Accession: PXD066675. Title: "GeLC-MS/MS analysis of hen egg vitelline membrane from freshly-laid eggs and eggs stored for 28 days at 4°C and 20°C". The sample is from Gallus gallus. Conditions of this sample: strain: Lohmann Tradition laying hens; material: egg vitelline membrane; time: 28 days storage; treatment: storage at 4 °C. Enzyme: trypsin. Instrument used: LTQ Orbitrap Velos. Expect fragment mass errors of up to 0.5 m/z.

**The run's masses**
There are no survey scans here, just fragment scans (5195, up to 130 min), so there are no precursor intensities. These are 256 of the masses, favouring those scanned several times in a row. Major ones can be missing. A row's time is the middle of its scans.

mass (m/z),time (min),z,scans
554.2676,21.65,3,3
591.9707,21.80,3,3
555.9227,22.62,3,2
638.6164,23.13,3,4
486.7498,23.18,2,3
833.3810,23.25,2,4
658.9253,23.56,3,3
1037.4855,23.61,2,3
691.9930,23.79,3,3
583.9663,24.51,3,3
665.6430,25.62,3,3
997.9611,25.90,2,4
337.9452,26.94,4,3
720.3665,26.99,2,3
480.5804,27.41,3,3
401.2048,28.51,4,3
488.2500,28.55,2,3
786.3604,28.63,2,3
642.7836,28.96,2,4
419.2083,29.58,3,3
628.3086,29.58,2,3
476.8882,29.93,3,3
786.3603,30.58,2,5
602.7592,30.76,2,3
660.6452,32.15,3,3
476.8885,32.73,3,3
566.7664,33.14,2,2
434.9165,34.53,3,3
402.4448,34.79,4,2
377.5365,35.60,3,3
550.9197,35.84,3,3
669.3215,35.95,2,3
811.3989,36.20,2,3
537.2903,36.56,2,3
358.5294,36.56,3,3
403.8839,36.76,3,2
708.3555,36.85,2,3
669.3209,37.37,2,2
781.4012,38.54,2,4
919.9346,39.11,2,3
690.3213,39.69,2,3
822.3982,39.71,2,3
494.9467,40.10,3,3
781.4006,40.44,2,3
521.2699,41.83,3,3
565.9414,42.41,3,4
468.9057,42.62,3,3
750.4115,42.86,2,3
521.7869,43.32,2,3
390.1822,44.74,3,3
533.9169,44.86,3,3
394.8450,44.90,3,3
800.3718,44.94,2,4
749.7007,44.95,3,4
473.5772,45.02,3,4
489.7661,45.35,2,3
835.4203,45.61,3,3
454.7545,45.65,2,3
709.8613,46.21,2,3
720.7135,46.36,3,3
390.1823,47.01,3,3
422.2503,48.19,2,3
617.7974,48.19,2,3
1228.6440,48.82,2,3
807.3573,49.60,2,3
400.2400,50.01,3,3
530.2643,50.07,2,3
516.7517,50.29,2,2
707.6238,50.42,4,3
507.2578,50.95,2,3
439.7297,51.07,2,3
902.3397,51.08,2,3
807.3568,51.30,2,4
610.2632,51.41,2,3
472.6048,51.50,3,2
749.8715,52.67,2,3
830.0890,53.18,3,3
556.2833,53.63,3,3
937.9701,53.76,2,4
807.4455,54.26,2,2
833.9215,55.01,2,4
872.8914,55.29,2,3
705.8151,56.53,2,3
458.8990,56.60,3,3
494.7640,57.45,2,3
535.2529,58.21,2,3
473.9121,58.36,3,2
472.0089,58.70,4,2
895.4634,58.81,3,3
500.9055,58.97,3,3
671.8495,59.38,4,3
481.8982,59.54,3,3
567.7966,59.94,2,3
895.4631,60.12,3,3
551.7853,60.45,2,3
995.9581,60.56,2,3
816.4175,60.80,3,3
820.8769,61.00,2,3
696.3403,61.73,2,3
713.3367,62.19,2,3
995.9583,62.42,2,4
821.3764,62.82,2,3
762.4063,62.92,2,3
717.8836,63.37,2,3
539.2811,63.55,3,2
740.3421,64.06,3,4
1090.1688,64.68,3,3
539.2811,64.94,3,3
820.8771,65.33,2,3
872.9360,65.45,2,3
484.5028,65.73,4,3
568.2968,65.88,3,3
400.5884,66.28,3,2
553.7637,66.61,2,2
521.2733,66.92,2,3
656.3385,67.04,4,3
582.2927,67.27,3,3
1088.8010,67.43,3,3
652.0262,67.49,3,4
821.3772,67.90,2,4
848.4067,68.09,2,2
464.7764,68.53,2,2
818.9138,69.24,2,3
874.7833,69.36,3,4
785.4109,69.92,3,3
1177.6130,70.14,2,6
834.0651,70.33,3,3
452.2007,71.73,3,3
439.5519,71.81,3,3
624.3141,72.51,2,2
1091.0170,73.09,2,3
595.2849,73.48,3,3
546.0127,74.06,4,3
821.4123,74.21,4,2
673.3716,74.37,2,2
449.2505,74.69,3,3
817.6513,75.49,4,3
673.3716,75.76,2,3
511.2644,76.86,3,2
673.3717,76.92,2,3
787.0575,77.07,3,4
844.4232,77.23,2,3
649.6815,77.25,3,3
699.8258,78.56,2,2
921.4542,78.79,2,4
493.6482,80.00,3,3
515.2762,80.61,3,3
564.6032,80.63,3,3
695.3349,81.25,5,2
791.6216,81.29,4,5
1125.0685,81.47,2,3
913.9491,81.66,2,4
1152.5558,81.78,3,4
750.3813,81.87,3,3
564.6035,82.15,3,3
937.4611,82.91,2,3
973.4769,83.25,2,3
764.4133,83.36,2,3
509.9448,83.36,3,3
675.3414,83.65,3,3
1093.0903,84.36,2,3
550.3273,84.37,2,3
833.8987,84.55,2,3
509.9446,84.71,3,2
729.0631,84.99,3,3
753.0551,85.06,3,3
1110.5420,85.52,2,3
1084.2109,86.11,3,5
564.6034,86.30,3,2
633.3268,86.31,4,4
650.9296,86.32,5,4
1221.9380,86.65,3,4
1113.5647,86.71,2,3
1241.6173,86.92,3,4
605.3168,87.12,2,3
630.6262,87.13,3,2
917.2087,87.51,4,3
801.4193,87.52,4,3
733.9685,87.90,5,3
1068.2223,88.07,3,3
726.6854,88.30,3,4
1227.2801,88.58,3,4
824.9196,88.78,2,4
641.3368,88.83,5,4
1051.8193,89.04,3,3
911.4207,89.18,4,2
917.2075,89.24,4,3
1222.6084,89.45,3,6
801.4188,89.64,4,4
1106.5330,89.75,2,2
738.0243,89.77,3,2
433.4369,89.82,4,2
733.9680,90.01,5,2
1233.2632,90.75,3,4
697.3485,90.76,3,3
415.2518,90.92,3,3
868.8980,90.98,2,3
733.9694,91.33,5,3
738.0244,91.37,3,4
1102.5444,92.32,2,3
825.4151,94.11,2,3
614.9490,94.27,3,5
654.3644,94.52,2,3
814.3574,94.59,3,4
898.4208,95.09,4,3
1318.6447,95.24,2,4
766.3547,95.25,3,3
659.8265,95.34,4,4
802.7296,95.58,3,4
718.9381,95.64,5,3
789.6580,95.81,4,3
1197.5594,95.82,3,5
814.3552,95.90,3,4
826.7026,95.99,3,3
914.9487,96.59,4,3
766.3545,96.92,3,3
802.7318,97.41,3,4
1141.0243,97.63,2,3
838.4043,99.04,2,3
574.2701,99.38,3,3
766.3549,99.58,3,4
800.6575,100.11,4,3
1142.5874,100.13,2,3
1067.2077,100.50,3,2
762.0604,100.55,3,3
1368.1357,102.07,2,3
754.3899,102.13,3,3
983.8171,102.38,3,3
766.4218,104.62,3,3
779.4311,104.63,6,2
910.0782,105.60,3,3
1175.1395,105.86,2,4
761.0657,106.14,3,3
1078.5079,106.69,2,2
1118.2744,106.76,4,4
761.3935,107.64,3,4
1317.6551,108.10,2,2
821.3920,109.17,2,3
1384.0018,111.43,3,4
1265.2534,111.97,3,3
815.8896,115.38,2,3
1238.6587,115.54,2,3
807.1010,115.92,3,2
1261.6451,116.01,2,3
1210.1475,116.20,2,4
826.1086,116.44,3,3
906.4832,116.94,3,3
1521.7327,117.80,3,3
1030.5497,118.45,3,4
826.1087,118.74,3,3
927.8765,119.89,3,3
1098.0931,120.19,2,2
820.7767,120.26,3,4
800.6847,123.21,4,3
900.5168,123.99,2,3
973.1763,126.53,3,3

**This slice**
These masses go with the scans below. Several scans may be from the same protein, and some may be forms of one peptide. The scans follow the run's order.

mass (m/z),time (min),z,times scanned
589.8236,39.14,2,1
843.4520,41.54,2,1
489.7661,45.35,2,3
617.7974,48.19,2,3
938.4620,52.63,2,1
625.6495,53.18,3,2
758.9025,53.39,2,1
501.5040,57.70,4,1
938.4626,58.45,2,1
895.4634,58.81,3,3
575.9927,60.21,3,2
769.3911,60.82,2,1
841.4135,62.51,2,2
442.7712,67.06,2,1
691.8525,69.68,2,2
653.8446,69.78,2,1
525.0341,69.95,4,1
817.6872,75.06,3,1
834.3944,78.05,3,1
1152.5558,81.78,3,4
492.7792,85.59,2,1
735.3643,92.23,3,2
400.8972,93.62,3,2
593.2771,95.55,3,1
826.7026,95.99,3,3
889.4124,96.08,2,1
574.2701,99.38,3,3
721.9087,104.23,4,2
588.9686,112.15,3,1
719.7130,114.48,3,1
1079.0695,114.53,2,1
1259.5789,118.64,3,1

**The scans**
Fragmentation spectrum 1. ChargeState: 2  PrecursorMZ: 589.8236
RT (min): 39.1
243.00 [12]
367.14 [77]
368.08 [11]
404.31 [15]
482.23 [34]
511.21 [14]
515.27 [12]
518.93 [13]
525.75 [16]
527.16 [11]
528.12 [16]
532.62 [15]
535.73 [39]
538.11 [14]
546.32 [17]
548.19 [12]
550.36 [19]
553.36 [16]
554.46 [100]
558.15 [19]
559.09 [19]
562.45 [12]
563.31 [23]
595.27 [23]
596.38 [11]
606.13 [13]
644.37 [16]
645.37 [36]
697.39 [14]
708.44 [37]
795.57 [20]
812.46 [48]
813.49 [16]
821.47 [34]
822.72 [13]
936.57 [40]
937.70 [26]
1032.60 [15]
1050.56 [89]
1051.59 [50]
ID: KNDLILDGYK
Estimated confidence: very strong
Runners-up: none in contention
Marked peaks: 367.14 [y3]; 482.23 [y4]; 595.27 [y5]; 708.44 [y6]; 821.47 [y7]; 936.57 [y8]; 1050.56 [y9]; 525.75 [y9(2+)]; 697.39 [b6]; 812.46 [b7]; 1032.60 [b9]; 368.08 [y3 M+1]; 596.38 [y5 M+1]; 813.49 [b7 M+1]; 937.70 [y8 M+1]; 1051.59 [y9 M+1]

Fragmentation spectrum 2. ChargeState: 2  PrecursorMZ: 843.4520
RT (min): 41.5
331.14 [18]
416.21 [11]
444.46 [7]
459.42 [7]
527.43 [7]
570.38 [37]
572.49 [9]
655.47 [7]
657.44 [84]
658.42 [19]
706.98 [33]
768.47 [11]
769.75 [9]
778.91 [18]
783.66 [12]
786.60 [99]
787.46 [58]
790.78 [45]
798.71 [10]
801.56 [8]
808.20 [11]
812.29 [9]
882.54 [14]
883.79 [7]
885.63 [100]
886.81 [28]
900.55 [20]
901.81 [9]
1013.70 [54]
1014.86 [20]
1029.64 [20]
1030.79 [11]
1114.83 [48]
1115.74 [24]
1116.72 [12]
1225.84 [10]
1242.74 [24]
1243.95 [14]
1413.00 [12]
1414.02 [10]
ID: IC[Carbamidomethyl]GLQTKVESPQGLR
Estimated confidence: very strong
Runners-up: none in contention
Marked peaks: 570.38 [y5]; 657.44 [y6]; 786.60 [y7]; 885.63 [y8]; 1013.70 [y9]; 1114.83 [y10]; 1242.74 [y11]; 1413.00 [y13]; 706.98 [y13(2+)]; 331.14 [b3]; 444.46 [b4]; 572.49 [b5]; 801.56 [b7]; 900.55 [b8]; 1029.64 [b9]; 768.47 [y7-H2O]; 1225.84 [y11-NH3]; 655.47 [b6-H2O]; 783.66 [b7-H2O]; 882.54 [b8-H2O]; 883.79 [b8-NH3]; 416.21 [a4]; 658.42 [y6 M+1]; 787.46 [y7 M+1]; 886.81 [y8 M+1]; 1014.86 [y9 M+1]; 1030.79 [b9 M+1]; 1115.74 [y10 M+1]; 1414.02 [y13 M+1]

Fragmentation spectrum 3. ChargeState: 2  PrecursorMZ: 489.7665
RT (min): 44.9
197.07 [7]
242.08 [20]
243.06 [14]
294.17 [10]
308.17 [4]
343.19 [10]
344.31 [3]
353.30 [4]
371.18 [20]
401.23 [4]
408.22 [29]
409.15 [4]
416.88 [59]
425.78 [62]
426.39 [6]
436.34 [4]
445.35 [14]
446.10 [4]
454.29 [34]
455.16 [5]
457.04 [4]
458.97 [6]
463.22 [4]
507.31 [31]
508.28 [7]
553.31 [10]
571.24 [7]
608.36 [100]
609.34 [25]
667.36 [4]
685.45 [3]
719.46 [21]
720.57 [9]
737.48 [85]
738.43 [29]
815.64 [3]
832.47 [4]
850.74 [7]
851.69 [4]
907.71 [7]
ID: AGLETVNFK
Estimated confidence: very strong
Runners-up: none in contention
Marked peaks: 294.17 [y2]; 408.22 [y3]; 507.31 [y4]; 608.36 [y5]; 737.48 [y6]; 425.78 [y7(2+)]; 454.29 [y8(2+)]; 242.08 [b3]; 371.18 [b4]; 571.24 [b6]; 685.45 [b7]; 719.46 [y6-H2O]; 416.88 [y7-H2O(2+)]; 445.35 [y8-H2O(2+)]; 353.30 [b4-H2O]; 553.31 [b6-H2O]; 667.36 [b7-H2O]; 343.19 [a4]; 409.15 [y3 M+1]; 508.28 [y4 M+1]; 609.34 [y5 M+1]; 720.57 [y6-H2O M+1]; 738.43 [y6 M+1]

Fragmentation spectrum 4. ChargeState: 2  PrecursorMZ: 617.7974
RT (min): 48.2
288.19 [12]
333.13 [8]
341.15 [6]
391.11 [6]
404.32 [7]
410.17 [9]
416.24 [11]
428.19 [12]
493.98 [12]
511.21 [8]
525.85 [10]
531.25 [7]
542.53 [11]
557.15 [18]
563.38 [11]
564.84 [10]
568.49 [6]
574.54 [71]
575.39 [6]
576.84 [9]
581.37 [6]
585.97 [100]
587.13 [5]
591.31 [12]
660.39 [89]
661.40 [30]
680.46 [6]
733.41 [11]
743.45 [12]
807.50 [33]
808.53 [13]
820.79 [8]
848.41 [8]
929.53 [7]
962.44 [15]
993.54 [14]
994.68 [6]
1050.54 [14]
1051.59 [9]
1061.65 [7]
ID: SPGGEM[Oxidation]PFQIR
Estimated confidence: very strong
Runners-up: none in contention
Marked peaks: 288.19 [y2]; 416.24 [y3]; 563.38 [y4]; 660.39 [y5]; 807.50 [y6]; 404.32 [y6(2+)]; 993.54 [y8]; 1050.54 [y9]; 525.85 [y9(2+)]; 574.54 [y10(2+)]; 428.19 [b5]; 410.17 [b5-H2O]; 557.15 [b6-H2O]; 929.53 [b9-H2O]; 661.40 [y5 M+1]; 808.53 [y6 M+1]; 994.68 [y8 M+1]; 1051.59 [y9 M+1]

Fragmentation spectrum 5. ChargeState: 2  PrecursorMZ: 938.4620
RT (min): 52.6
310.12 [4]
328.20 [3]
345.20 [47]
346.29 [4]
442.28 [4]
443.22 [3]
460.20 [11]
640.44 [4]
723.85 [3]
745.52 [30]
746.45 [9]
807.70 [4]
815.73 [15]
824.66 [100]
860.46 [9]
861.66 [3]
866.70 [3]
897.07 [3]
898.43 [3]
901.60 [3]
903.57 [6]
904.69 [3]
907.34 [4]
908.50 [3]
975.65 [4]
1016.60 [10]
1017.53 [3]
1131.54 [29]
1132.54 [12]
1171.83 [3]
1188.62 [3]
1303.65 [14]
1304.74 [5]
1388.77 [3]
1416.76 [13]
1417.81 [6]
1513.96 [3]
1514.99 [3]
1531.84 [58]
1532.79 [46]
ID: VEPSQFGRDDTALN[Deamidated]GIR
Estimated confidence: very strong
Runners-up: none in contention
Marked peaks: 345.20 [y3]; 460.20 [y4]; 860.46 [y8]; 975.65 [y9]; 1188.62 [y11]; 824.66 [y15(2+)]; 901.60 [b8]; 1016.60 [b9]; 1303.65 [b12]; 1416.76 [b13]; 1531.84 [b14]; 328.20 [y3-NH3]; 442.28 [y4-H2O]; 1171.83 [y11-NH3]; 815.73 [y15-H2O(2+)]; 1513.96 [b14-H2O]; 1388.77 [a13]; 745.52 [y7 or b7]; 1131.54 [b10 or y10]; 861.66 [y8 M+1]; 1017.53 [b9 M+1]; 1304.74 [b12 M+1]; 1417.81 [b13 M+1]; 1532.79 [b14 M+1]

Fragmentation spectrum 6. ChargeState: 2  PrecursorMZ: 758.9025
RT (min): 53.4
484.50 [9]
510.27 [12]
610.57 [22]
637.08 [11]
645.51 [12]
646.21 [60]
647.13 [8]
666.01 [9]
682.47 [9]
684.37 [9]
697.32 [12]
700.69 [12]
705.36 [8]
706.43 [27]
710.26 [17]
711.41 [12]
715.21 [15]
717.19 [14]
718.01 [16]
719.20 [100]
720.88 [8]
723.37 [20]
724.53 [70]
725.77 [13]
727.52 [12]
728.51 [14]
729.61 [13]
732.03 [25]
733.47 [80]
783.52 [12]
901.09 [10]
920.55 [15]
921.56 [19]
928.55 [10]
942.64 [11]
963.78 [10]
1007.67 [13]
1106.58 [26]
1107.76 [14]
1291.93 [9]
ID: LIALGEHTGDLYSK
Estimated confidence: strong
Runners-up: none in contention
Marked peaks: 510.27 [y4]; 682.47 [y6]; 783.52 [y7]; 920.55 [y8]; 1106.58 [y10]; 610.57 [y11(2+)]; 646.21 [y12(2+)]; 1007.67 [b10]; 1107.76 [y10 M+1]

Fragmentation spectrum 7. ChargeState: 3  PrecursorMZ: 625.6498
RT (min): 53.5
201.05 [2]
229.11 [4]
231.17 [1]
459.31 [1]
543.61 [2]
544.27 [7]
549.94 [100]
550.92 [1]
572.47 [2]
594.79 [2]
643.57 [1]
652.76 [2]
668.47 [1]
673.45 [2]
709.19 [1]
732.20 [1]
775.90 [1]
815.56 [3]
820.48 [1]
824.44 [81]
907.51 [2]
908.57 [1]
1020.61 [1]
ID: VEPSQFGRDDTALNGIR
Estimated confidence: strong
Runners-up: none in contention
Marked peaks: 594.79 [y11(2+)]; 549.94 [y15(3+)]; 229.11 [b2]; 201.05 [a2]

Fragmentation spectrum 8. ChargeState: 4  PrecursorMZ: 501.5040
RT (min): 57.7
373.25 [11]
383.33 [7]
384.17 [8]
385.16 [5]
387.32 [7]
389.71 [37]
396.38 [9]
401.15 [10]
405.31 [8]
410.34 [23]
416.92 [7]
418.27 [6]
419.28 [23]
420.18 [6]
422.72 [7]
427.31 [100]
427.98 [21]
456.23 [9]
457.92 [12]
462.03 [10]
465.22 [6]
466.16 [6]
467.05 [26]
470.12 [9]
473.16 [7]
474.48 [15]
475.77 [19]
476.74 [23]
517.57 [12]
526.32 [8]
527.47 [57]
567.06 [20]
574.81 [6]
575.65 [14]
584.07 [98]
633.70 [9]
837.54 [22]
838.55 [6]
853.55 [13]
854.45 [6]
ID: TREYTSVITVPN[Deamidated]GGHWGK
Estimated confidence: very weak
Runners-up: none in contention
Marked peaks: 853.55 [y8]; 427.31 [y8(2+)]; 476.74 [y9(2+)]; 584.07 [y11(2+)]; 389.71 [y11(3+)]; 633.70 [y12(2+)]; 387.32 [b3]; 837.54 [b7]; 419.28 [b7(2+)]; 475.77 [b8(2+)]; 526.32 [b9(2+)]; 373.25 [y3-NH3]; 517.57 [b9-H2O(2+)]; 567.06 [b10-H2O(2+)]; 527.47 [y4 or y10(2+)]; 838.55 [b7 M+1]; 854.45 [y8 M+1]

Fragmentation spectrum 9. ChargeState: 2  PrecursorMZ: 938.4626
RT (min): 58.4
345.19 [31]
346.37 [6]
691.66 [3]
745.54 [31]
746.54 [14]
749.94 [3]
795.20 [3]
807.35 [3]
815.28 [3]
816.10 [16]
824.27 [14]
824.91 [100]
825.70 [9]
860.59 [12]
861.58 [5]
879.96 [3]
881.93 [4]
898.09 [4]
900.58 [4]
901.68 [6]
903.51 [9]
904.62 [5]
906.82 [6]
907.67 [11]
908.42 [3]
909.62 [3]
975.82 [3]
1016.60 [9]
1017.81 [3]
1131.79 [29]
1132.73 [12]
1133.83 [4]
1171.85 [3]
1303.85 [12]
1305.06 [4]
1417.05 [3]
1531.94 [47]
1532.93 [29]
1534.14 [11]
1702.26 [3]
Same precursor as scan 5, but 6 min later. Recurring here: scan 5's b9, b12, b13, b14, y3, y8, y9 and y15(2+).
ID: VEPSQFGRDDTALN[Deamidated]GIR
Estimated confidence: very strong
Runners-up: none in contention
Marked peaks: 345.19 [y3]; 860.59 [y8]; 975.82 [y9]; 824.91 [y15(2+)]; 901.68 [b8]; 1016.60 [b9]; 1303.85 [b12]; 1417.05 [b13]; 1531.94 [b14]; 795.20 [b15(2+)]; 1171.85 [y11-NH3]; 745.54 [b7 or y7]; 1131.79 [y10 or b10]; 861.58 [y8 M+1]; 1532.93 [b14 M+1]

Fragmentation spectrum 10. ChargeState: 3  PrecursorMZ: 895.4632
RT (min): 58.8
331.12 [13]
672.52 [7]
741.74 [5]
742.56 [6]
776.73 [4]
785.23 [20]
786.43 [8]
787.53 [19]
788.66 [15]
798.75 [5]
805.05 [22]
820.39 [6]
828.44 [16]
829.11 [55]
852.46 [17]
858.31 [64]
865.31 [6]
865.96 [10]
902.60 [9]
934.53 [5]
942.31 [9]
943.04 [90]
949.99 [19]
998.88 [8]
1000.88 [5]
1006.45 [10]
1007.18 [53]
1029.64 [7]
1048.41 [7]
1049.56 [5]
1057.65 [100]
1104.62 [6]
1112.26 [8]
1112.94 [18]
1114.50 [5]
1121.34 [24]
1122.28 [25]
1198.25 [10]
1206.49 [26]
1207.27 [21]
ID: IC[Carbamidomethyl]GLQTKVESPQGLRDDTALNNVR
Estimated confidence: strong
Runners-up: none in contention
Marked peaks: 787.53 [y7]; 902.60 [y8]; 672.52 [y12(2+)]; 785.23 [y14(2+)]; 828.44 [y15(2+)]; 942.31 [y17(2+)]; 1006.45 [y18(2+)]; 1121.34 [y20(2+)]; 331.12 [b3]; 1029.64 [b9]; 1112.26 [y20-H2O(2+)]; 1206.49 [y22(2+) or b22(2+)]

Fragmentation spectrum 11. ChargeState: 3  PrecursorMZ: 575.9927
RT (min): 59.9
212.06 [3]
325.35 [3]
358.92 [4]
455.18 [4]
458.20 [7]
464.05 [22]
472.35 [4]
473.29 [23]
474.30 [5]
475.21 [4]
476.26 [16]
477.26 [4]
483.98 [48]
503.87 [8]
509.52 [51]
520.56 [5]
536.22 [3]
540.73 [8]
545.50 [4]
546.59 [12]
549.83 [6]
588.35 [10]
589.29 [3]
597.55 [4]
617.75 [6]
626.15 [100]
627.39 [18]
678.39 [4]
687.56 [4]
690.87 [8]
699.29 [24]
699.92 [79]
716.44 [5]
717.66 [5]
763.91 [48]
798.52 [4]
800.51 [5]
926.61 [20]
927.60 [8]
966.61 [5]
ID: AEKFPNIPLKDLGQR
Estimated confidence: very strong
Runners-up: none in contention
Marked peaks: 473.29 [y4]; 588.35 [y5]; 716.44 [y6]; 358.92 [y6(2+)]; 926.61 [y8]; 464.05 [y8(2+)]; 520.56 [y9(2+)]; 626.15 [y11(2+)]; 699.29 [y12(2+)]; 763.91 [y13(2+)]; 509.52 [y13(3+)]; 476.26 [b4]; 800.51 [b7]; 458.20 [b4-H2O]; 690.87 [y12-NH3(2+) or y12-H2O(2+)]; 474.30 [y4 M+1]; 477.26 [b4 M+1]; 589.29 [y5 M+1]; 927.60 [y8 M+1]

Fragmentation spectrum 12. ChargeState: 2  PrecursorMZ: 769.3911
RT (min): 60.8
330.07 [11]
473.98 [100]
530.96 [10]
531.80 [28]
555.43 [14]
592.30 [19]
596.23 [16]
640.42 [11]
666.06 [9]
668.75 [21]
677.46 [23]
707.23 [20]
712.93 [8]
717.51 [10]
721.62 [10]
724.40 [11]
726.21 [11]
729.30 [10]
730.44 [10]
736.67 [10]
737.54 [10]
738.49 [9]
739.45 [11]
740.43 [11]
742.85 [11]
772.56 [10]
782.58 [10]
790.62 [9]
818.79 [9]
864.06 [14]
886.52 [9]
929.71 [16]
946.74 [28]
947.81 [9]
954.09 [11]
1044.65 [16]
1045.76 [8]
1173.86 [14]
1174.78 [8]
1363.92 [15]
ID: SPYEDFNIQIRR
Estimated confidence: very strong
Runners-up: none in contention
Marked peaks: 946.74 [y7]; 473.98 [y7(2+)]; 596.23 [y9(2+)]; 677.46 [y10(2+)]; 726.21 [y11(2+)]; 592.30 [b5]; 739.45 [b6]; 1363.92 [b11]; 555.43 [y4-NH3]; 782.58 [y6-NH3]; 929.71 [y7-NH3]; 1044.65 [y8-NH3]; 947.81 [y7 M+1]; 1045.76 [y8-NH3 M+1]

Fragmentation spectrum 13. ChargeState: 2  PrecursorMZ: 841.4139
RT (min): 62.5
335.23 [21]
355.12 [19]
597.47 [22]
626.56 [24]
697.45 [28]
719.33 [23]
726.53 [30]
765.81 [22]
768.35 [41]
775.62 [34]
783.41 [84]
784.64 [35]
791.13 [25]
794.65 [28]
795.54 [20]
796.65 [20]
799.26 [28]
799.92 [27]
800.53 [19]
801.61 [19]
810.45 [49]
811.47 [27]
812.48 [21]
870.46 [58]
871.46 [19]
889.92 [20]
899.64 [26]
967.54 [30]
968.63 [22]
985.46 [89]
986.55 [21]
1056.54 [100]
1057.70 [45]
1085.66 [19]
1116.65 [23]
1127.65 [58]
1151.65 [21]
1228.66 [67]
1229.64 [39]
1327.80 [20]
ID: LLQVTAADSGEYVC[Carbamidomethyl]R
Estimated confidence: very strong
Runners-up: none in contention
Marked peaks: 335.23 [y2]; 597.47 [y4]; 726.53 [y5]; 783.41 [y6]; 870.46 [y7]; 985.46 [y8]; 1056.54 [y9]; 1127.65 [y10]; 1228.66 [y11]; 1327.80 [y12]; 626.56 [b6]; 697.45 [b7]; 899.64 [b9]; 1085.66 [b11]; 967.54 [y8-H2O]; 794.65 [b8-H2O]; 871.46 [y7 M+1]; 968.63 [y8-H2O M+1]; 986.55 [y8 M+1]; 1057.70 [y9 M+1]; 1229.64 [y11 M+1]

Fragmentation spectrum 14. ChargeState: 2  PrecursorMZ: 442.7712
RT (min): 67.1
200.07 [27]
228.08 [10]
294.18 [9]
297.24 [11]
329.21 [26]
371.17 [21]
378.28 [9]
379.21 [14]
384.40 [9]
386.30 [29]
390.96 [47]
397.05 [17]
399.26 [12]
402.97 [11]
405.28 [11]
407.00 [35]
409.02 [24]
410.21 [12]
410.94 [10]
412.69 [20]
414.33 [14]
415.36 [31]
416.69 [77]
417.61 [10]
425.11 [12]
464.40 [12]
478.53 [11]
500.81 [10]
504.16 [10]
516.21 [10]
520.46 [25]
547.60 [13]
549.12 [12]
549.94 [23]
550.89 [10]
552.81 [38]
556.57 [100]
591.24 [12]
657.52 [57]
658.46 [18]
ID: NIHLLFK
Estimated confidence: strong
Runners-up: none in contention
Marked peaks: 294.18 [y2]; 407.00 [y3]; 520.46 [y4]; 657.52 [y5]; 329.21 [y5(2+)]; 228.08 [b2]; 591.24 [b5]; 200.07 [a2]; 658.46 [y5 M+1]

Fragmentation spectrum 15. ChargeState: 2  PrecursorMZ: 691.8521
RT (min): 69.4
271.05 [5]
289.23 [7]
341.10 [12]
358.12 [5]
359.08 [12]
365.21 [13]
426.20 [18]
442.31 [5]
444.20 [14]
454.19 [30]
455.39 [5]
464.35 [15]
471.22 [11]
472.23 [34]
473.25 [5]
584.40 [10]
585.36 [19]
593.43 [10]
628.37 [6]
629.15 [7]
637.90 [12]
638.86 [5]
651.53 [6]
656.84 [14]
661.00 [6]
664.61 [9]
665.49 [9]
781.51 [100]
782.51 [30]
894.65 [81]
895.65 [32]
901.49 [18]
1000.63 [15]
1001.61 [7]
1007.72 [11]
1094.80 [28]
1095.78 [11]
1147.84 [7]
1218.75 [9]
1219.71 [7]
ID: QC[Carbamidomethyl]SIITSEVFAK
Estimated confidence: very strong
Runners-up: none in contention
Marked peaks: 365.21 [y3]; 464.35 [y4]; 593.43 [y5]; 341.10 [y6(2+)]; 781.51 [y7]; 894.65 [y8]; 1007.72 [y9]; 1094.80 [y10]; 289.23 [b2]; 271.05 [b2-H2O]; 358.12 [b3-H2O]; 359.08 [b3-NH3]; 471.22 [b4-H2O]; 472.23 [b4-NH3]; 584.40 [b5-H2O]; 585.36 [b5-NH3]; 901.49 [b8-H2O]; 1000.63 [b9-H2O]; 1147.84 [b10-H2O]; 1218.75 [b11-H2O]; 473.25 [b4-NH3 M+1]; 782.51 [y7 M+1]; 895.65 [y8 M+1]; 1095.78 [y10 M+1]

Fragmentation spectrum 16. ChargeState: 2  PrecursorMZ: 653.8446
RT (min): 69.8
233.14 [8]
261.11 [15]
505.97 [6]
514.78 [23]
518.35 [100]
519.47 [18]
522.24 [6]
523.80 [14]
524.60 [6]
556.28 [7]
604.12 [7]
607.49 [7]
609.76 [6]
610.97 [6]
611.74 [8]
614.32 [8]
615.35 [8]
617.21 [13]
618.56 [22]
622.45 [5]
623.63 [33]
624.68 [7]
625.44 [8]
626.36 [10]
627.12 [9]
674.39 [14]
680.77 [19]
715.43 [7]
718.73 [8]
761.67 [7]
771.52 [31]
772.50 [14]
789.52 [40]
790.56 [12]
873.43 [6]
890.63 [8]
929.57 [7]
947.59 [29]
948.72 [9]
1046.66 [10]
ID: FLVGTDGVPVM[Oxidation]R
Estimated confidence: very strong
Runners-up: none in contention
Marked peaks: 674.39 [y6]; 789.52 [y7]; 890.63 [y8]; 947.59 [y9]; 1046.66 [y10]; 523.80 [y10(2+)]; 261.11 [b2]; 873.43 [y8-NH3]; 929.57 [y9-H2O]; 615.35 [b6-H2O]; 771.52 [b8-H2O]; 233.14 [a2]; 518.35 [y4 or b5]; 772.50 [b8-H2O M+1]; 790.56 [y7 M+1]; 948.72 [y9 M+1]

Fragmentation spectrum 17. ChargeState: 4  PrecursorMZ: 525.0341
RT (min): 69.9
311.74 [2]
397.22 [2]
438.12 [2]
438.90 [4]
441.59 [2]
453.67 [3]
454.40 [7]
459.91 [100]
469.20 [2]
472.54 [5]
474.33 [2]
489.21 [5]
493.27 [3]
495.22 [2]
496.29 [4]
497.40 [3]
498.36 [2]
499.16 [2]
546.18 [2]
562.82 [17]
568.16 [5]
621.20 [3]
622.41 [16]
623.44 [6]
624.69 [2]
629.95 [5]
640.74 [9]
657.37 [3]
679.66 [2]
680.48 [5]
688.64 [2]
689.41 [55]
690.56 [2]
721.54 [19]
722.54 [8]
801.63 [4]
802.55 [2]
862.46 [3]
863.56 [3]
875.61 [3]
ID: LPWPQVPGVM[Oxidation]RPLNPSHR
Estimated confidence: very strong
Runners-up: none in contention
Marked peaks: 496.29 [y4]; 640.74 [y11(2+)]; 459.91 [y12(3+)]; 622.41 [b5]; 721.54 [b6]; 875.61 [b8]; 623.44 [b5 M+1]; 722.54 [b6 M+1]

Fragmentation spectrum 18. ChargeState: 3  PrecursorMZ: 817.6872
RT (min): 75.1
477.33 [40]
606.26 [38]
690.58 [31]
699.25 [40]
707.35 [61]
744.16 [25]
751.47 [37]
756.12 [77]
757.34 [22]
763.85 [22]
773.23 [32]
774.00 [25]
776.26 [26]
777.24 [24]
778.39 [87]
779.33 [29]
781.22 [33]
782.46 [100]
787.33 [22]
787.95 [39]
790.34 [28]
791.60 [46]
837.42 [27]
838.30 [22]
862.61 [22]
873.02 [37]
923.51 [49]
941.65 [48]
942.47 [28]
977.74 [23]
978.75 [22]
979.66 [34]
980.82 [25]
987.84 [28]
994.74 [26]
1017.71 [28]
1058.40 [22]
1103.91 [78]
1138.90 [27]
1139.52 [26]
ID: ITDESM[Oxidation]QC[Carbamidomethyl]SSLEIYATEC[Carbamidomethyl]AAR
Estimated confidence: strong
Runners-up: none in contention
Marked peaks: 477.33 [y4]; 606.26 [y5]; 707.35 [y6]; 778.39 [y7]; 699.25 [b12(2+)]; 756.12 [b13(2+)]; 837.42 [b14(2+)]; 873.02 [b15(2+)]; 923.51 [b16(2+)]; 1103.91 [b19(2+)]; 1138.90 [b20(2+)]; 987.84 [b17(2+) or y17-H2O(2+)]; 779.33 [y7 M+1]

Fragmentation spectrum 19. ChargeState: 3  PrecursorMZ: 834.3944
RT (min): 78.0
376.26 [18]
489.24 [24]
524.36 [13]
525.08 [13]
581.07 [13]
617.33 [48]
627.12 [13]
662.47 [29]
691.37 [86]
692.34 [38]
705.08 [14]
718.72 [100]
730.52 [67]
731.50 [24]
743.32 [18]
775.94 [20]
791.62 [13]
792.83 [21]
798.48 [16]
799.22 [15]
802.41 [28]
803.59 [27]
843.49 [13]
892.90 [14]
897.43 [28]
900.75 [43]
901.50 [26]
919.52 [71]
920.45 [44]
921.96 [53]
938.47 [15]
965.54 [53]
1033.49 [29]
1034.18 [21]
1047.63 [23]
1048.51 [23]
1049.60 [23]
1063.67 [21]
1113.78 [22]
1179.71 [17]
ID: QFC[Carbamidomethyl]HSGYAN[Deamidated]GFALKVEPSQFGR
Estimated confidence: moderate
Runners-up: none in contention
Marked peaks: 691.37 [y6]; 919.52 [y8]; 1047.63 [y9]; 524.36 [y9(2+)]; 581.07 [y10(2+)]; 718.72 [y13(2+)]; 775.94 [y14(2+)]; 892.90 [y16(2+)]; 921.96 [y17(2+)]; 1033.49 [y19(2+)]; 1113.78 [y20(2+)]; 489.24 [y4-H2O]; 662.47 [b12-H2O(2+)]; 802.41 [y7-H2O or y15-H2O(2+)]; 692.34 [y6 M+1]; 920.45 [y8 M+1]

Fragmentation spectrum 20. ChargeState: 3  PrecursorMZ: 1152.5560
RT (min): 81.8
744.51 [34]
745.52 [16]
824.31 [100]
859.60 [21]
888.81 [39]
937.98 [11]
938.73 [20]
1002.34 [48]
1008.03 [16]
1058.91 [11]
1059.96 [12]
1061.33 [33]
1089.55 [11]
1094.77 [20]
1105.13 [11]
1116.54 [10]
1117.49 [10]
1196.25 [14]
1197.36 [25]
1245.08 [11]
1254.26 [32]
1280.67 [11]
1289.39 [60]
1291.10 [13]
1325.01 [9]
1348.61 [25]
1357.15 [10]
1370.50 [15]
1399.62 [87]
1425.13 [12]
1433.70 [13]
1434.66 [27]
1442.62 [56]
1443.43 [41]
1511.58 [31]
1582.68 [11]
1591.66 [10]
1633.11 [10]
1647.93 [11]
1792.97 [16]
ID: QFC[Carbamidomethyl]HSGYANGFALKVEPSQFGRDDTALNGIR
Estimated confidence: strong
Runners-up: none in contention
Marked peaks: 744.51 [y7]; 824.31 [y15(2+)]; 888.81 [y16(2+)]; 937.98 [y17(2+)]; 1002.34 [y18(2+)]; 1058.91 [y19(2+)]; 1196.25 [y22(2+)]; 1370.50 [y25(2+)]; 859.60 [y8 or y24(3+)]; 1061.33 [b19(2+) or y29(3+)]; 1442.62 [b26(2+) or y27(2+)]; 745.52 [y7 M+1]

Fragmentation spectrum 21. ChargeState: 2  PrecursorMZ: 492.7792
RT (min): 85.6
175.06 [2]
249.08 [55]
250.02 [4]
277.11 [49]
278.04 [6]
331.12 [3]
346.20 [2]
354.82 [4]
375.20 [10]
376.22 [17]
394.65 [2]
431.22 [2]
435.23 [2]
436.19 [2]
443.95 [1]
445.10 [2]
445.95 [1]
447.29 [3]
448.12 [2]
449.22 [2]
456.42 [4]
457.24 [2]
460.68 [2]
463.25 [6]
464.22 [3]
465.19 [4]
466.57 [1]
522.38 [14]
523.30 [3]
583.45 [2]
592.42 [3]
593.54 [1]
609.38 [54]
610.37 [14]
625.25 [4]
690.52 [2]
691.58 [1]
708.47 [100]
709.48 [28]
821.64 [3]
ID: YLVSFSLR
Estimated confidence: very strong
Runners-up: none in contention
Marked peaks: 375.20 [y3]; 522.38 [y4]; 609.38 [y5]; 708.47 [y6]; 354.82 [y6(2+)]; 821.64 [y7]; 277.11 [b2]; 376.22 [b3]; 463.25 [b4]; 610.37 [b5]; 690.52 [y6-H2O]; 249.08 [a2]; 435.23 [a4]; 523.30 [y4 M+1]; 709.48 [y6 M+1]

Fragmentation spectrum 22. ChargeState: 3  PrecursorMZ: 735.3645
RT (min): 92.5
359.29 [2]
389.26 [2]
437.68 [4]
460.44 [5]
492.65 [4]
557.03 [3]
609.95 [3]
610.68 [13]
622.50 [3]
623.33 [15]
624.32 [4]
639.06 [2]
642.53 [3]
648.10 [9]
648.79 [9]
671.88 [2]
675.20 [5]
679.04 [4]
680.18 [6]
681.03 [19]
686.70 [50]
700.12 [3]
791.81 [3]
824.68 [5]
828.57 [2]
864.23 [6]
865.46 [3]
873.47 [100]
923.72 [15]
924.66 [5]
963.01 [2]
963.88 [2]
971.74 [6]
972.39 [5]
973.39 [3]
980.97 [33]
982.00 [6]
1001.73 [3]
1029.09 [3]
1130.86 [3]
ID: FPNTPYQLLEQHITC[Carbamidomethyl]NTK
Estimated confidence: very strong
Runners-up: none in contention
Marked peaks: 623.33 [y5]; 873.47 [y7]; 1001.73 [y8]; 622.50 [y10(2+)]; 679.04 [y11(2+)]; 824.68 [y13(2+)]; 923.72 [y15(2+)]; 980.97 [y16(2+)]; 1029.09 [y17(2+)]; 686.70 [y17(3+)]; 359.29 [b3]; 460.44 [b4]; 791.81 [b13(2+)]; 648.10 [y16-H2O(3+)]; 624.32 [y5 M+1]

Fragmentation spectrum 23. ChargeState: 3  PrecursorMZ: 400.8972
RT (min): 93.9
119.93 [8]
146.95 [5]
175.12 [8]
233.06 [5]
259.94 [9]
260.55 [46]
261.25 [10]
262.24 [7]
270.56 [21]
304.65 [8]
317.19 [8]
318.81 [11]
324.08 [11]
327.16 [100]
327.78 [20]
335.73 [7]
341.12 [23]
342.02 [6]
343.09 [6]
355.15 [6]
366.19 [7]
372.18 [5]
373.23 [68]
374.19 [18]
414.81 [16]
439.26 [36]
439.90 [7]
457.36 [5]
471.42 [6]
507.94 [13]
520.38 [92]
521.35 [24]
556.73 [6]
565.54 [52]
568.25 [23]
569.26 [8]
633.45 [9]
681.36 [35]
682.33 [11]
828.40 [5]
ID: ADHPFLFLIK
Estimated confidence: very strong
Runners-up: none in contention
Marked peaks: 373.23 [y3]; 520.38 [y4]; 260.55 [y4(2+)]; 633.45 [y5]; 317.19 [y5(2+)]; 439.26 [y7(2+)]; 507.94 [y8(2+)]; 565.54 [y9(2+)]; 324.08 [b3]; 568.25 [b5]; 681.36 [b6]; 341.12 [b6(2+)]; 828.40 [b7]; 414.81 [b7(2+)]; 471.42 [b8(2+)]; 374.19 [y3 M+1]; 521.35 [y4 M+1]; 569.26 [b5 M+1]; 682.33 [b6 M+1]

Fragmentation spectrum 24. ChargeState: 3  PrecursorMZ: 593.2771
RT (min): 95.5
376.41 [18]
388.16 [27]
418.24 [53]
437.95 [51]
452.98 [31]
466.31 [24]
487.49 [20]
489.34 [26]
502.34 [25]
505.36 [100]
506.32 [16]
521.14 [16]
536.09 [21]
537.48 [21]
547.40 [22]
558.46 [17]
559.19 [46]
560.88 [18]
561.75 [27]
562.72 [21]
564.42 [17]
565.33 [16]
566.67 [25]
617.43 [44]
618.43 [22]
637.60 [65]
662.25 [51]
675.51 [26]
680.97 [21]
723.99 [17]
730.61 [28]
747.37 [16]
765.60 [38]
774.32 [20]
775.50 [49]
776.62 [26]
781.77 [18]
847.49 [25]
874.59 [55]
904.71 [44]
ID: C[Carbamidomethyl]SDEAVLVGD[Carbamidomethyl]GLSWGR
Estimated confidence: strong
Runners-up: none in contention
Marked peaks: 418.24 [y3]; 505.36 [y4]; 675.51 [y6]; 847.49 [y7]; 904.71 [y8]; 452.98 [y8(2+)]; 502.34 [y9(2+)]; 559.19 [y10(2+)]; 662.25 [b6]; 775.50 [b7]; 874.59 [b8]; 437.95 [b8(2+)]; 466.31 [b9(2+)]; 637.60 [b12(2+)]; 680.97 [b13(2+)]; 774.32 [b14(2+)]; 506.32 [y4 M+1]; 776.62 [b7 M+1]

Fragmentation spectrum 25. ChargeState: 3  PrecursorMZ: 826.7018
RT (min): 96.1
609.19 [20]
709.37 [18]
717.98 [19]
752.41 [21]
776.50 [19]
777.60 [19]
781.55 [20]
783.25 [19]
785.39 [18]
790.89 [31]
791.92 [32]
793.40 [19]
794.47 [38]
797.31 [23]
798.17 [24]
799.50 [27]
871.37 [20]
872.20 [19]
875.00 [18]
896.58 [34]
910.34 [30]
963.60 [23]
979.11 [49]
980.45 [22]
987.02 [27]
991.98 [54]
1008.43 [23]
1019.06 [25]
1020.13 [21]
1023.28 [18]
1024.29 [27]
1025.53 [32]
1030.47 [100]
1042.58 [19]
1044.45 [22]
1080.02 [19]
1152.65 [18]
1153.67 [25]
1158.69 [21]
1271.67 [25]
ID: IGNNIYSPGELIYSTM[Oxidation]DSDGC[Carbamidomethyl]R
Estimated confidence: weak
Runners-up: none in contention
Marked peaks: 709.37 [y6]; 1044.45 [y9]; 1158.69 [b11]; 1271.67 [b12]; 1152.65 [b21(2+)]; 752.41 [b14-H2O(2+)]

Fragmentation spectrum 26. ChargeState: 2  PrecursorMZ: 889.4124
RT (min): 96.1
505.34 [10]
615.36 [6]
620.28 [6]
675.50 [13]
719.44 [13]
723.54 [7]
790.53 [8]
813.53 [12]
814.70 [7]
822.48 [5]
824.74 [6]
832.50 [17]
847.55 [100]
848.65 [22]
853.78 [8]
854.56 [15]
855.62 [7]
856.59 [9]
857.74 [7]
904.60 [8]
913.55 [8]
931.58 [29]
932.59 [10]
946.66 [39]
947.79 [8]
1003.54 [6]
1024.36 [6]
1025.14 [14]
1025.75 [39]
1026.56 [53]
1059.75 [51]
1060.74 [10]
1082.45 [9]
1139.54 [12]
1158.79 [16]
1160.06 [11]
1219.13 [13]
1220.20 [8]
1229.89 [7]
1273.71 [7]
ID: [Carbamidomethyl]-C[Carbamidomethyl]SDEAVLVGDGLSWGR
Estimated confidence: very weak
Runners-up: C[Carbamidomethyl]SD[Carbamidomethyl]EAVLVGDGLSWGR [very weak]; C[Carbamidomethyl]SDE[Carbamidomethyl]AVLVGDGLSWGR [very weak]
Marked peaks for the leading candidate: 505.34 [y4]; 675.50 [y6]; 790.53 [y7]; 847.55 [y8]; 946.66 [y9]; 1059.75 [y10]; 1158.79 [y11]; 1229.89 [y12]; 615.36 [y12(2+)]; 620.28 [b5]; 719.44 [b6]; 832.50 [b7]; 931.58 [b8]; 1273.71 [b12]; 913.55 [b8-H2O]; 848.65 [y8 M+1]; 932.59 [b8 M+1]; 947.79 [y9 M+1]; 1060.74 [y10 M+1]

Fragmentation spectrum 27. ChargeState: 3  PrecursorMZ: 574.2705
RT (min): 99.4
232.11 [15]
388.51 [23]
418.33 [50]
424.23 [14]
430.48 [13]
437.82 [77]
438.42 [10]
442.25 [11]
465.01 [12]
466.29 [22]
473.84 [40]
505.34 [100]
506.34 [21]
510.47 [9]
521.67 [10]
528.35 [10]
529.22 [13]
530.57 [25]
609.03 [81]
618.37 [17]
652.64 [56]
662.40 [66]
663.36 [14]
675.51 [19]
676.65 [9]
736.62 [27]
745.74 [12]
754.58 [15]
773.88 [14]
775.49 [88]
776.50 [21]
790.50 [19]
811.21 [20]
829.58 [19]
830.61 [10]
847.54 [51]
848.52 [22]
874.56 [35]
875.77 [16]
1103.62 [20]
Against scan 24, the neutral mass is about 57.02 Da lighter. Recurring here: that scan's b6, b7, b8, b8(2+), b9(2+), y3, y4 and y6. Shifted by that mass, divided by the ion's charge: that scan's b12(2+) to 609.03, b13(2+) to 652.64, b14(2+) to 745.74, y7 to 790.50, y8 to 847.54.
ID: C[Carbamidomethyl]SDEAVLVGDGLSWGR
Estimated confidence: very strong
Runners-up: none in contention
Marked peaks: 418.33 [y3]; 505.34 [y4]; 618.37 [y5]; 675.51 [y6]; 790.50 [y7]; 847.54 [y8]; 424.23 [y8(2+)]; 473.84 [y9(2+)]; 530.57 [y10(2+)]; 662.40 [b6]; 775.49 [b7]; 874.56 [b8]; 437.82 [b8(2+)]; 466.29 [b9(2+)]; 1103.62 [b11]; 609.03 [b12(2+)]; 652.64 [b13(2+)]; 745.74 [b14(2+)]; 773.88 [b15(2+)]; 465.01 [y9-H2O(2+)]; 736.62 [b14-H2O(2+)]; 506.34 [y4 M+1]; 663.36 [b6 M+1]; 676.65 [y6 M+1]; 776.50 [b7 M+1]; 848.52 [y8 M+1]

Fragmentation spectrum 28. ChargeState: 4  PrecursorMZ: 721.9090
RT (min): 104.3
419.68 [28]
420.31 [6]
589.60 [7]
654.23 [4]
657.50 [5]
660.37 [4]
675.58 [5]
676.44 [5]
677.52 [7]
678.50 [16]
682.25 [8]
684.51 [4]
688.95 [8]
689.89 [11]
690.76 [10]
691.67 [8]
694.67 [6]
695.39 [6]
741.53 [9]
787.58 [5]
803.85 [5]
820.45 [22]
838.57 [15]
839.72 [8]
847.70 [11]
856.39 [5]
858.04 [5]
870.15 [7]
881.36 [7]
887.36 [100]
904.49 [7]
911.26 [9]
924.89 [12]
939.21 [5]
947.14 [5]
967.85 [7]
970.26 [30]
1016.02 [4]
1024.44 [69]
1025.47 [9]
ID: LLSISNTLHLVSPAKTEEIPPLIENR
Estimated confidence: strong
Runners-up: none in contention
Marked peaks: 741.53 [y6]; 419.68 [y7(2+)]; 803.85 [y14(2+)]; 847.70 [y15(2+)]; 924.89 [y25(3+)]; 1024.44 [b19(2+)]; 820.45 [y7-H2O or y22(3+)]; 838.57 [y7 or b16(2+)]

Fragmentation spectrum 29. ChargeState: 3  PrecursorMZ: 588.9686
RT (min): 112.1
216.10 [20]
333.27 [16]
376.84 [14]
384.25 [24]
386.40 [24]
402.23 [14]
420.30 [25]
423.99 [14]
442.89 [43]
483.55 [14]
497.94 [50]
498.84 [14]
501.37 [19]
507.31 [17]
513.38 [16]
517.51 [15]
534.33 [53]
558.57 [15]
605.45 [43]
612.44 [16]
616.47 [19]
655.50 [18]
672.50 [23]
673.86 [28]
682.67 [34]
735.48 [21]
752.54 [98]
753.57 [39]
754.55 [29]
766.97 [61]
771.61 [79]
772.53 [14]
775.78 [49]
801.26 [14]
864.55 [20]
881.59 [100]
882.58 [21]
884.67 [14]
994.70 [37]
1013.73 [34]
ID: SQSVVGNVLEFANSWK
Estimated confidence: very strong
Runners-up: none in contention
Marked peaks: 333.27 [y2]; 420.30 [y3]; 534.33 [y4]; 605.45 [y5]; 752.54 [y6]; 376.84 [y6(2+)]; 881.59 [y7]; 994.70 [y8]; 497.94 [y8(2+)]; 682.67 [y12(2+)]; 775.78 [y14(2+)]; 216.10 [b2]; 501.37 [b5]; 558.57 [b6]; 672.50 [b7]; 771.61 [b8]; 386.40 [b8(2+)]; 884.67 [b9]; 442.89 [b9(2+)]; 1013.73 [b10]; 507.31 [b10(2+)]; 616.47 [b12(2+)]; 735.48 [y6-NH3]; 864.55 [y7-NH3]; 384.25 [b4-H2O]; 655.50 [b7-NH3]; 801.26 [b15-H2O(2+)]; 753.57 [y6 M+1]; 772.53 [b8 M+1]; 882.58 [y7 M+1]

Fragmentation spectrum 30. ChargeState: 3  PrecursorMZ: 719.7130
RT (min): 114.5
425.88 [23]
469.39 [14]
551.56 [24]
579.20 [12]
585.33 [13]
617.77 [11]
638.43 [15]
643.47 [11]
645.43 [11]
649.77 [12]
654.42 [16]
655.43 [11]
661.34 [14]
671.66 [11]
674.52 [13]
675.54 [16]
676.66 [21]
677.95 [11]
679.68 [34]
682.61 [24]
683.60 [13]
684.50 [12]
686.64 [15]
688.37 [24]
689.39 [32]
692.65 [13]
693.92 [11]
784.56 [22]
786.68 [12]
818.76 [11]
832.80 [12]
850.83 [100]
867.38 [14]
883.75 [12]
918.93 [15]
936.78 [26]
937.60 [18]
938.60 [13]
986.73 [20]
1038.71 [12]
ID: SVVTAGSIASFVTSPVGFQFR
Estimated confidence: strong
Runners-up: none in contention
Marked peaks: 654.42 [y5]; 425.88 [y7(2+)]; 1038.71 [y9]; 686.64 [y12(2+)]; 850.83 [y16(2+)]; 936.78 [y18(2+)]; 786.68 [b9]; 918.93 [b19(2+)]; 551.56 [b12-H2O(2+)]

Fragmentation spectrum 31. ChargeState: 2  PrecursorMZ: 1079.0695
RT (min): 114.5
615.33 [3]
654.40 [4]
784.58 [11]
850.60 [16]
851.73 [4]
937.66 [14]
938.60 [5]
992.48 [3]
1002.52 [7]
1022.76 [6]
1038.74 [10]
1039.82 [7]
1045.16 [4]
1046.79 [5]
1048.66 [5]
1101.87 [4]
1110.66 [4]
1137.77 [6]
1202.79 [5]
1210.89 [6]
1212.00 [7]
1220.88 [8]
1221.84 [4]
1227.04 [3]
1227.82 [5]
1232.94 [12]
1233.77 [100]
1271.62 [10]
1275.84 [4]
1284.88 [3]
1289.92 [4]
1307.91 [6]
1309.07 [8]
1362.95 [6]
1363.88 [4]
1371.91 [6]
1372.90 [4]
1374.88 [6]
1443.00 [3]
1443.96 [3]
ID: SVVTAGSIASFVTSPVGFQFR
Estimated confidence: strong
Runners-up: none in contention
Marked peaks: 654.40 [y5]; 850.60 [y7]; 937.66 [y8]; 1038.74 [y9]; 1137.77 [y10]; 1284.88 [y11]; 1371.91 [y12]; 1443.00 [y13]; 1220.88 [b13]; 1307.91 [b14]; 1101.87 [b12-H2O]; 1202.79 [b13-H2O]; 1289.92 [b14-H2O]; 851.73 [y7 M+1]; 938.60 [y8 M+1]; 1039.82 [y9 M+1]; 1221.84 [b13 M+1]; 1372.90 [y12 M+1]; 1443.96 [y13 M+1]

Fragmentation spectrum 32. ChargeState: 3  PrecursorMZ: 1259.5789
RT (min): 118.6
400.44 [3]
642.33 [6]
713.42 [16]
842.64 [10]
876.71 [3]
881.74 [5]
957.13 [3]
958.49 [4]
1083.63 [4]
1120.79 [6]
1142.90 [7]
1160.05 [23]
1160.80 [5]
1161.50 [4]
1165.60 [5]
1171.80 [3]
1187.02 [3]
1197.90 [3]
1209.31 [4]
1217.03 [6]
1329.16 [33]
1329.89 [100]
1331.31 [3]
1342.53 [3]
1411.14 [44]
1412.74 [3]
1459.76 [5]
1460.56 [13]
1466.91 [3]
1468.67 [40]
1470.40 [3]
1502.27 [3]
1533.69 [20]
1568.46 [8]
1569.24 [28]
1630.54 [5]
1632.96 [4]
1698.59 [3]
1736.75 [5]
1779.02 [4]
ID: [Gln->pyro-Glu]-QIEC[Carbamidomethyl]QAEDYPEISIEQVGQVVQC[Carbamidomethyl]DVHYGLVC[Carbamidomethyl]K
Estimated confidence: strong
Runners-up: none in contention
Marked peaks: 876.71 [y7]; 881.74 [y15(2+)]; 1160.05 [y20(2+)]; 1329.16 [y23(2+)]; 1411.14 [y24(2+)]; 1468.67 [y25(2+)]; 1568.46 [y27(2+)]; 642.33 [b5]; 713.42 [b6]; 842.64 [b7]; 1120.79 [b9]

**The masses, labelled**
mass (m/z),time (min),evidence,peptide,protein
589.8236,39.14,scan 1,KNDLILDGYK,MUC5B
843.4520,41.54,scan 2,IC[Carbamidomethyl]GLQTKVESPQGLR,VMO1
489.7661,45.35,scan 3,AGLETVNFK,OVALX
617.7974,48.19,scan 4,SPGGEM[Oxidation]PFQIR,MUC5ACL
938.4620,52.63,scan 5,VEPSQFGRDDTALN[Deamidated]GIR,VMO1
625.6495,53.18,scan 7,VEPSQFGRDDTALNGIR,VMO1
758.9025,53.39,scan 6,LIALGEHTGDLYSK,APOB
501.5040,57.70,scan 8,TREYTSVITVPN[Deamidated]GGHWGK (only a guess),"VMO1, if the peptide is right"
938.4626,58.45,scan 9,VEPSQFGRDDTALN[Deamidated]GIR,VMO1
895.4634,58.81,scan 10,IC[Carbamidomethyl]GLQTKVESPQGLRDDTALNNVR,VMO1
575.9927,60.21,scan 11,AEKFPNIPLKDLGQR,MUC5ACL
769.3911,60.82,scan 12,SPYEDFNIQIRR,MUC5ACL
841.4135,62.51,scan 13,LLQVTAADSGEYVC[Carbamidomethyl]R,HSPG2
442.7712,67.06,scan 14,NIHLLFK,OVALX
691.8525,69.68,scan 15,QC[Carbamidomethyl]SIITSEVFAK,MUC5ACL
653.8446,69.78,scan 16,FLVGTDGVPVM[Oxidation]R,GPX3
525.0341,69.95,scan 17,LPWPQVPGVM[Oxidation]RPLNPSHR,Ovocalyxin-32 (Q90YI1)
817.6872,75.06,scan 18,ITDESM[Oxidation]QC[Carbamidomethyl]SSLEIYATEC[Carbamidomethyl]AAR,Mucin-5AC (A0A8V1A049)
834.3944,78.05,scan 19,QFC[Carbamidomethyl]HSGYAN[Deamidated]GFALKVEPSQFGR (uncertain),"VMO1, if the peptide is right"
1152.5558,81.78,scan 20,QFC[Carbamidomethyl]HSGYANGFALKVEPSQFGRDDTALNGIR,VMO1
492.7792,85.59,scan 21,YLVSFSLR,VMO1
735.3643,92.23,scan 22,FPNTPYQLLEQHITC[Carbamidomethyl]NTK,MUC5ACL
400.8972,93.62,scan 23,ADHPFLFLIK,OVALX
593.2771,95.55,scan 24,C[Carbamidomethyl]SDEAVLVGD[Carbamidomethyl]GLSWGR,VMO1
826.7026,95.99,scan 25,IGNNIYSPGELIYSTM[Oxidation]DSDGC[Carbamidomethyl]R (uncertain),"Mucin-5AC (A0A8V1A049), if the peptide is right"
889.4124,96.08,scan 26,[Carbamidomethyl]-C[Carbamidomethyl]SDEAVLVGDGLSWGR (only a guess),"VMO1, if the peptide is right"
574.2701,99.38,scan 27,C[Carbamidomethyl]SDEAVLVGDGLSWGR,VMO1
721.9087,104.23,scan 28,LLSISNTLHLVSPAKTEEIPPLIENR,APOB
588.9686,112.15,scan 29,SQSVVGNVLEFANSWK,MUC5ACL
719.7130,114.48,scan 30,SVVTAGSIASFVTSPVGFQFR,HSPG2
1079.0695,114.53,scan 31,SVVTAGSIASFVTSPVGFQFR,HSPG2
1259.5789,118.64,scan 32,[Gln->pyro-Glu]-QIEC[Carbamidomethyl]QAEDYPEISIEQVGQVVQC[Carbamidomethyl]DVHYGLVC[Carbamidomethyl]K,MUC5ACL

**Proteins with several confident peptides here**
- Scans 2, 5, 7, 9, 10, 20, 21, 24 and 27: 6 peptides of Vitelline membrane outer layer protein 1 (VMO1, P41366). These scans cover residues 44-74, 103-110, 130-145 and 155-178 of its 183 residues. Scans 8, 19 and 26 may belong here too.
- Scans 3, 14 and 23: 3 peptides of Ovalbumin-related protein X (SERPINB14C) (OVALX, A0A8V0YAS0). These scans cover residues 138-144, 187-195 and 422-431 of its 447 residues.
- Scans 4, 11, 12, 15, 22, 29 and 32: 7 peptides of VWFD domain-containing protein (MUC5ACL, A0A8V0ZNE4). These scans cover residues 115-126, 989-999, 1054-1069, 1097-1108, 1411-1425, 1728-1745 and 1946-1977 of its 2139 residues.
- Scans 6 and 28: 2 peptides of Apolipoprotein B (APOB, A0A8V0XV56). These scans cover residues 927-952 and 1909-1922 of its 4631 residues.
- Scans 13, 30 and 31: 2 peptides of Basement membrane-specific heparan sulfate proteoglycan core protein (HSPG2, A0A8V0Z3S9). These scans cover residues 168-188 and 2198-2212 of its 4167 residues.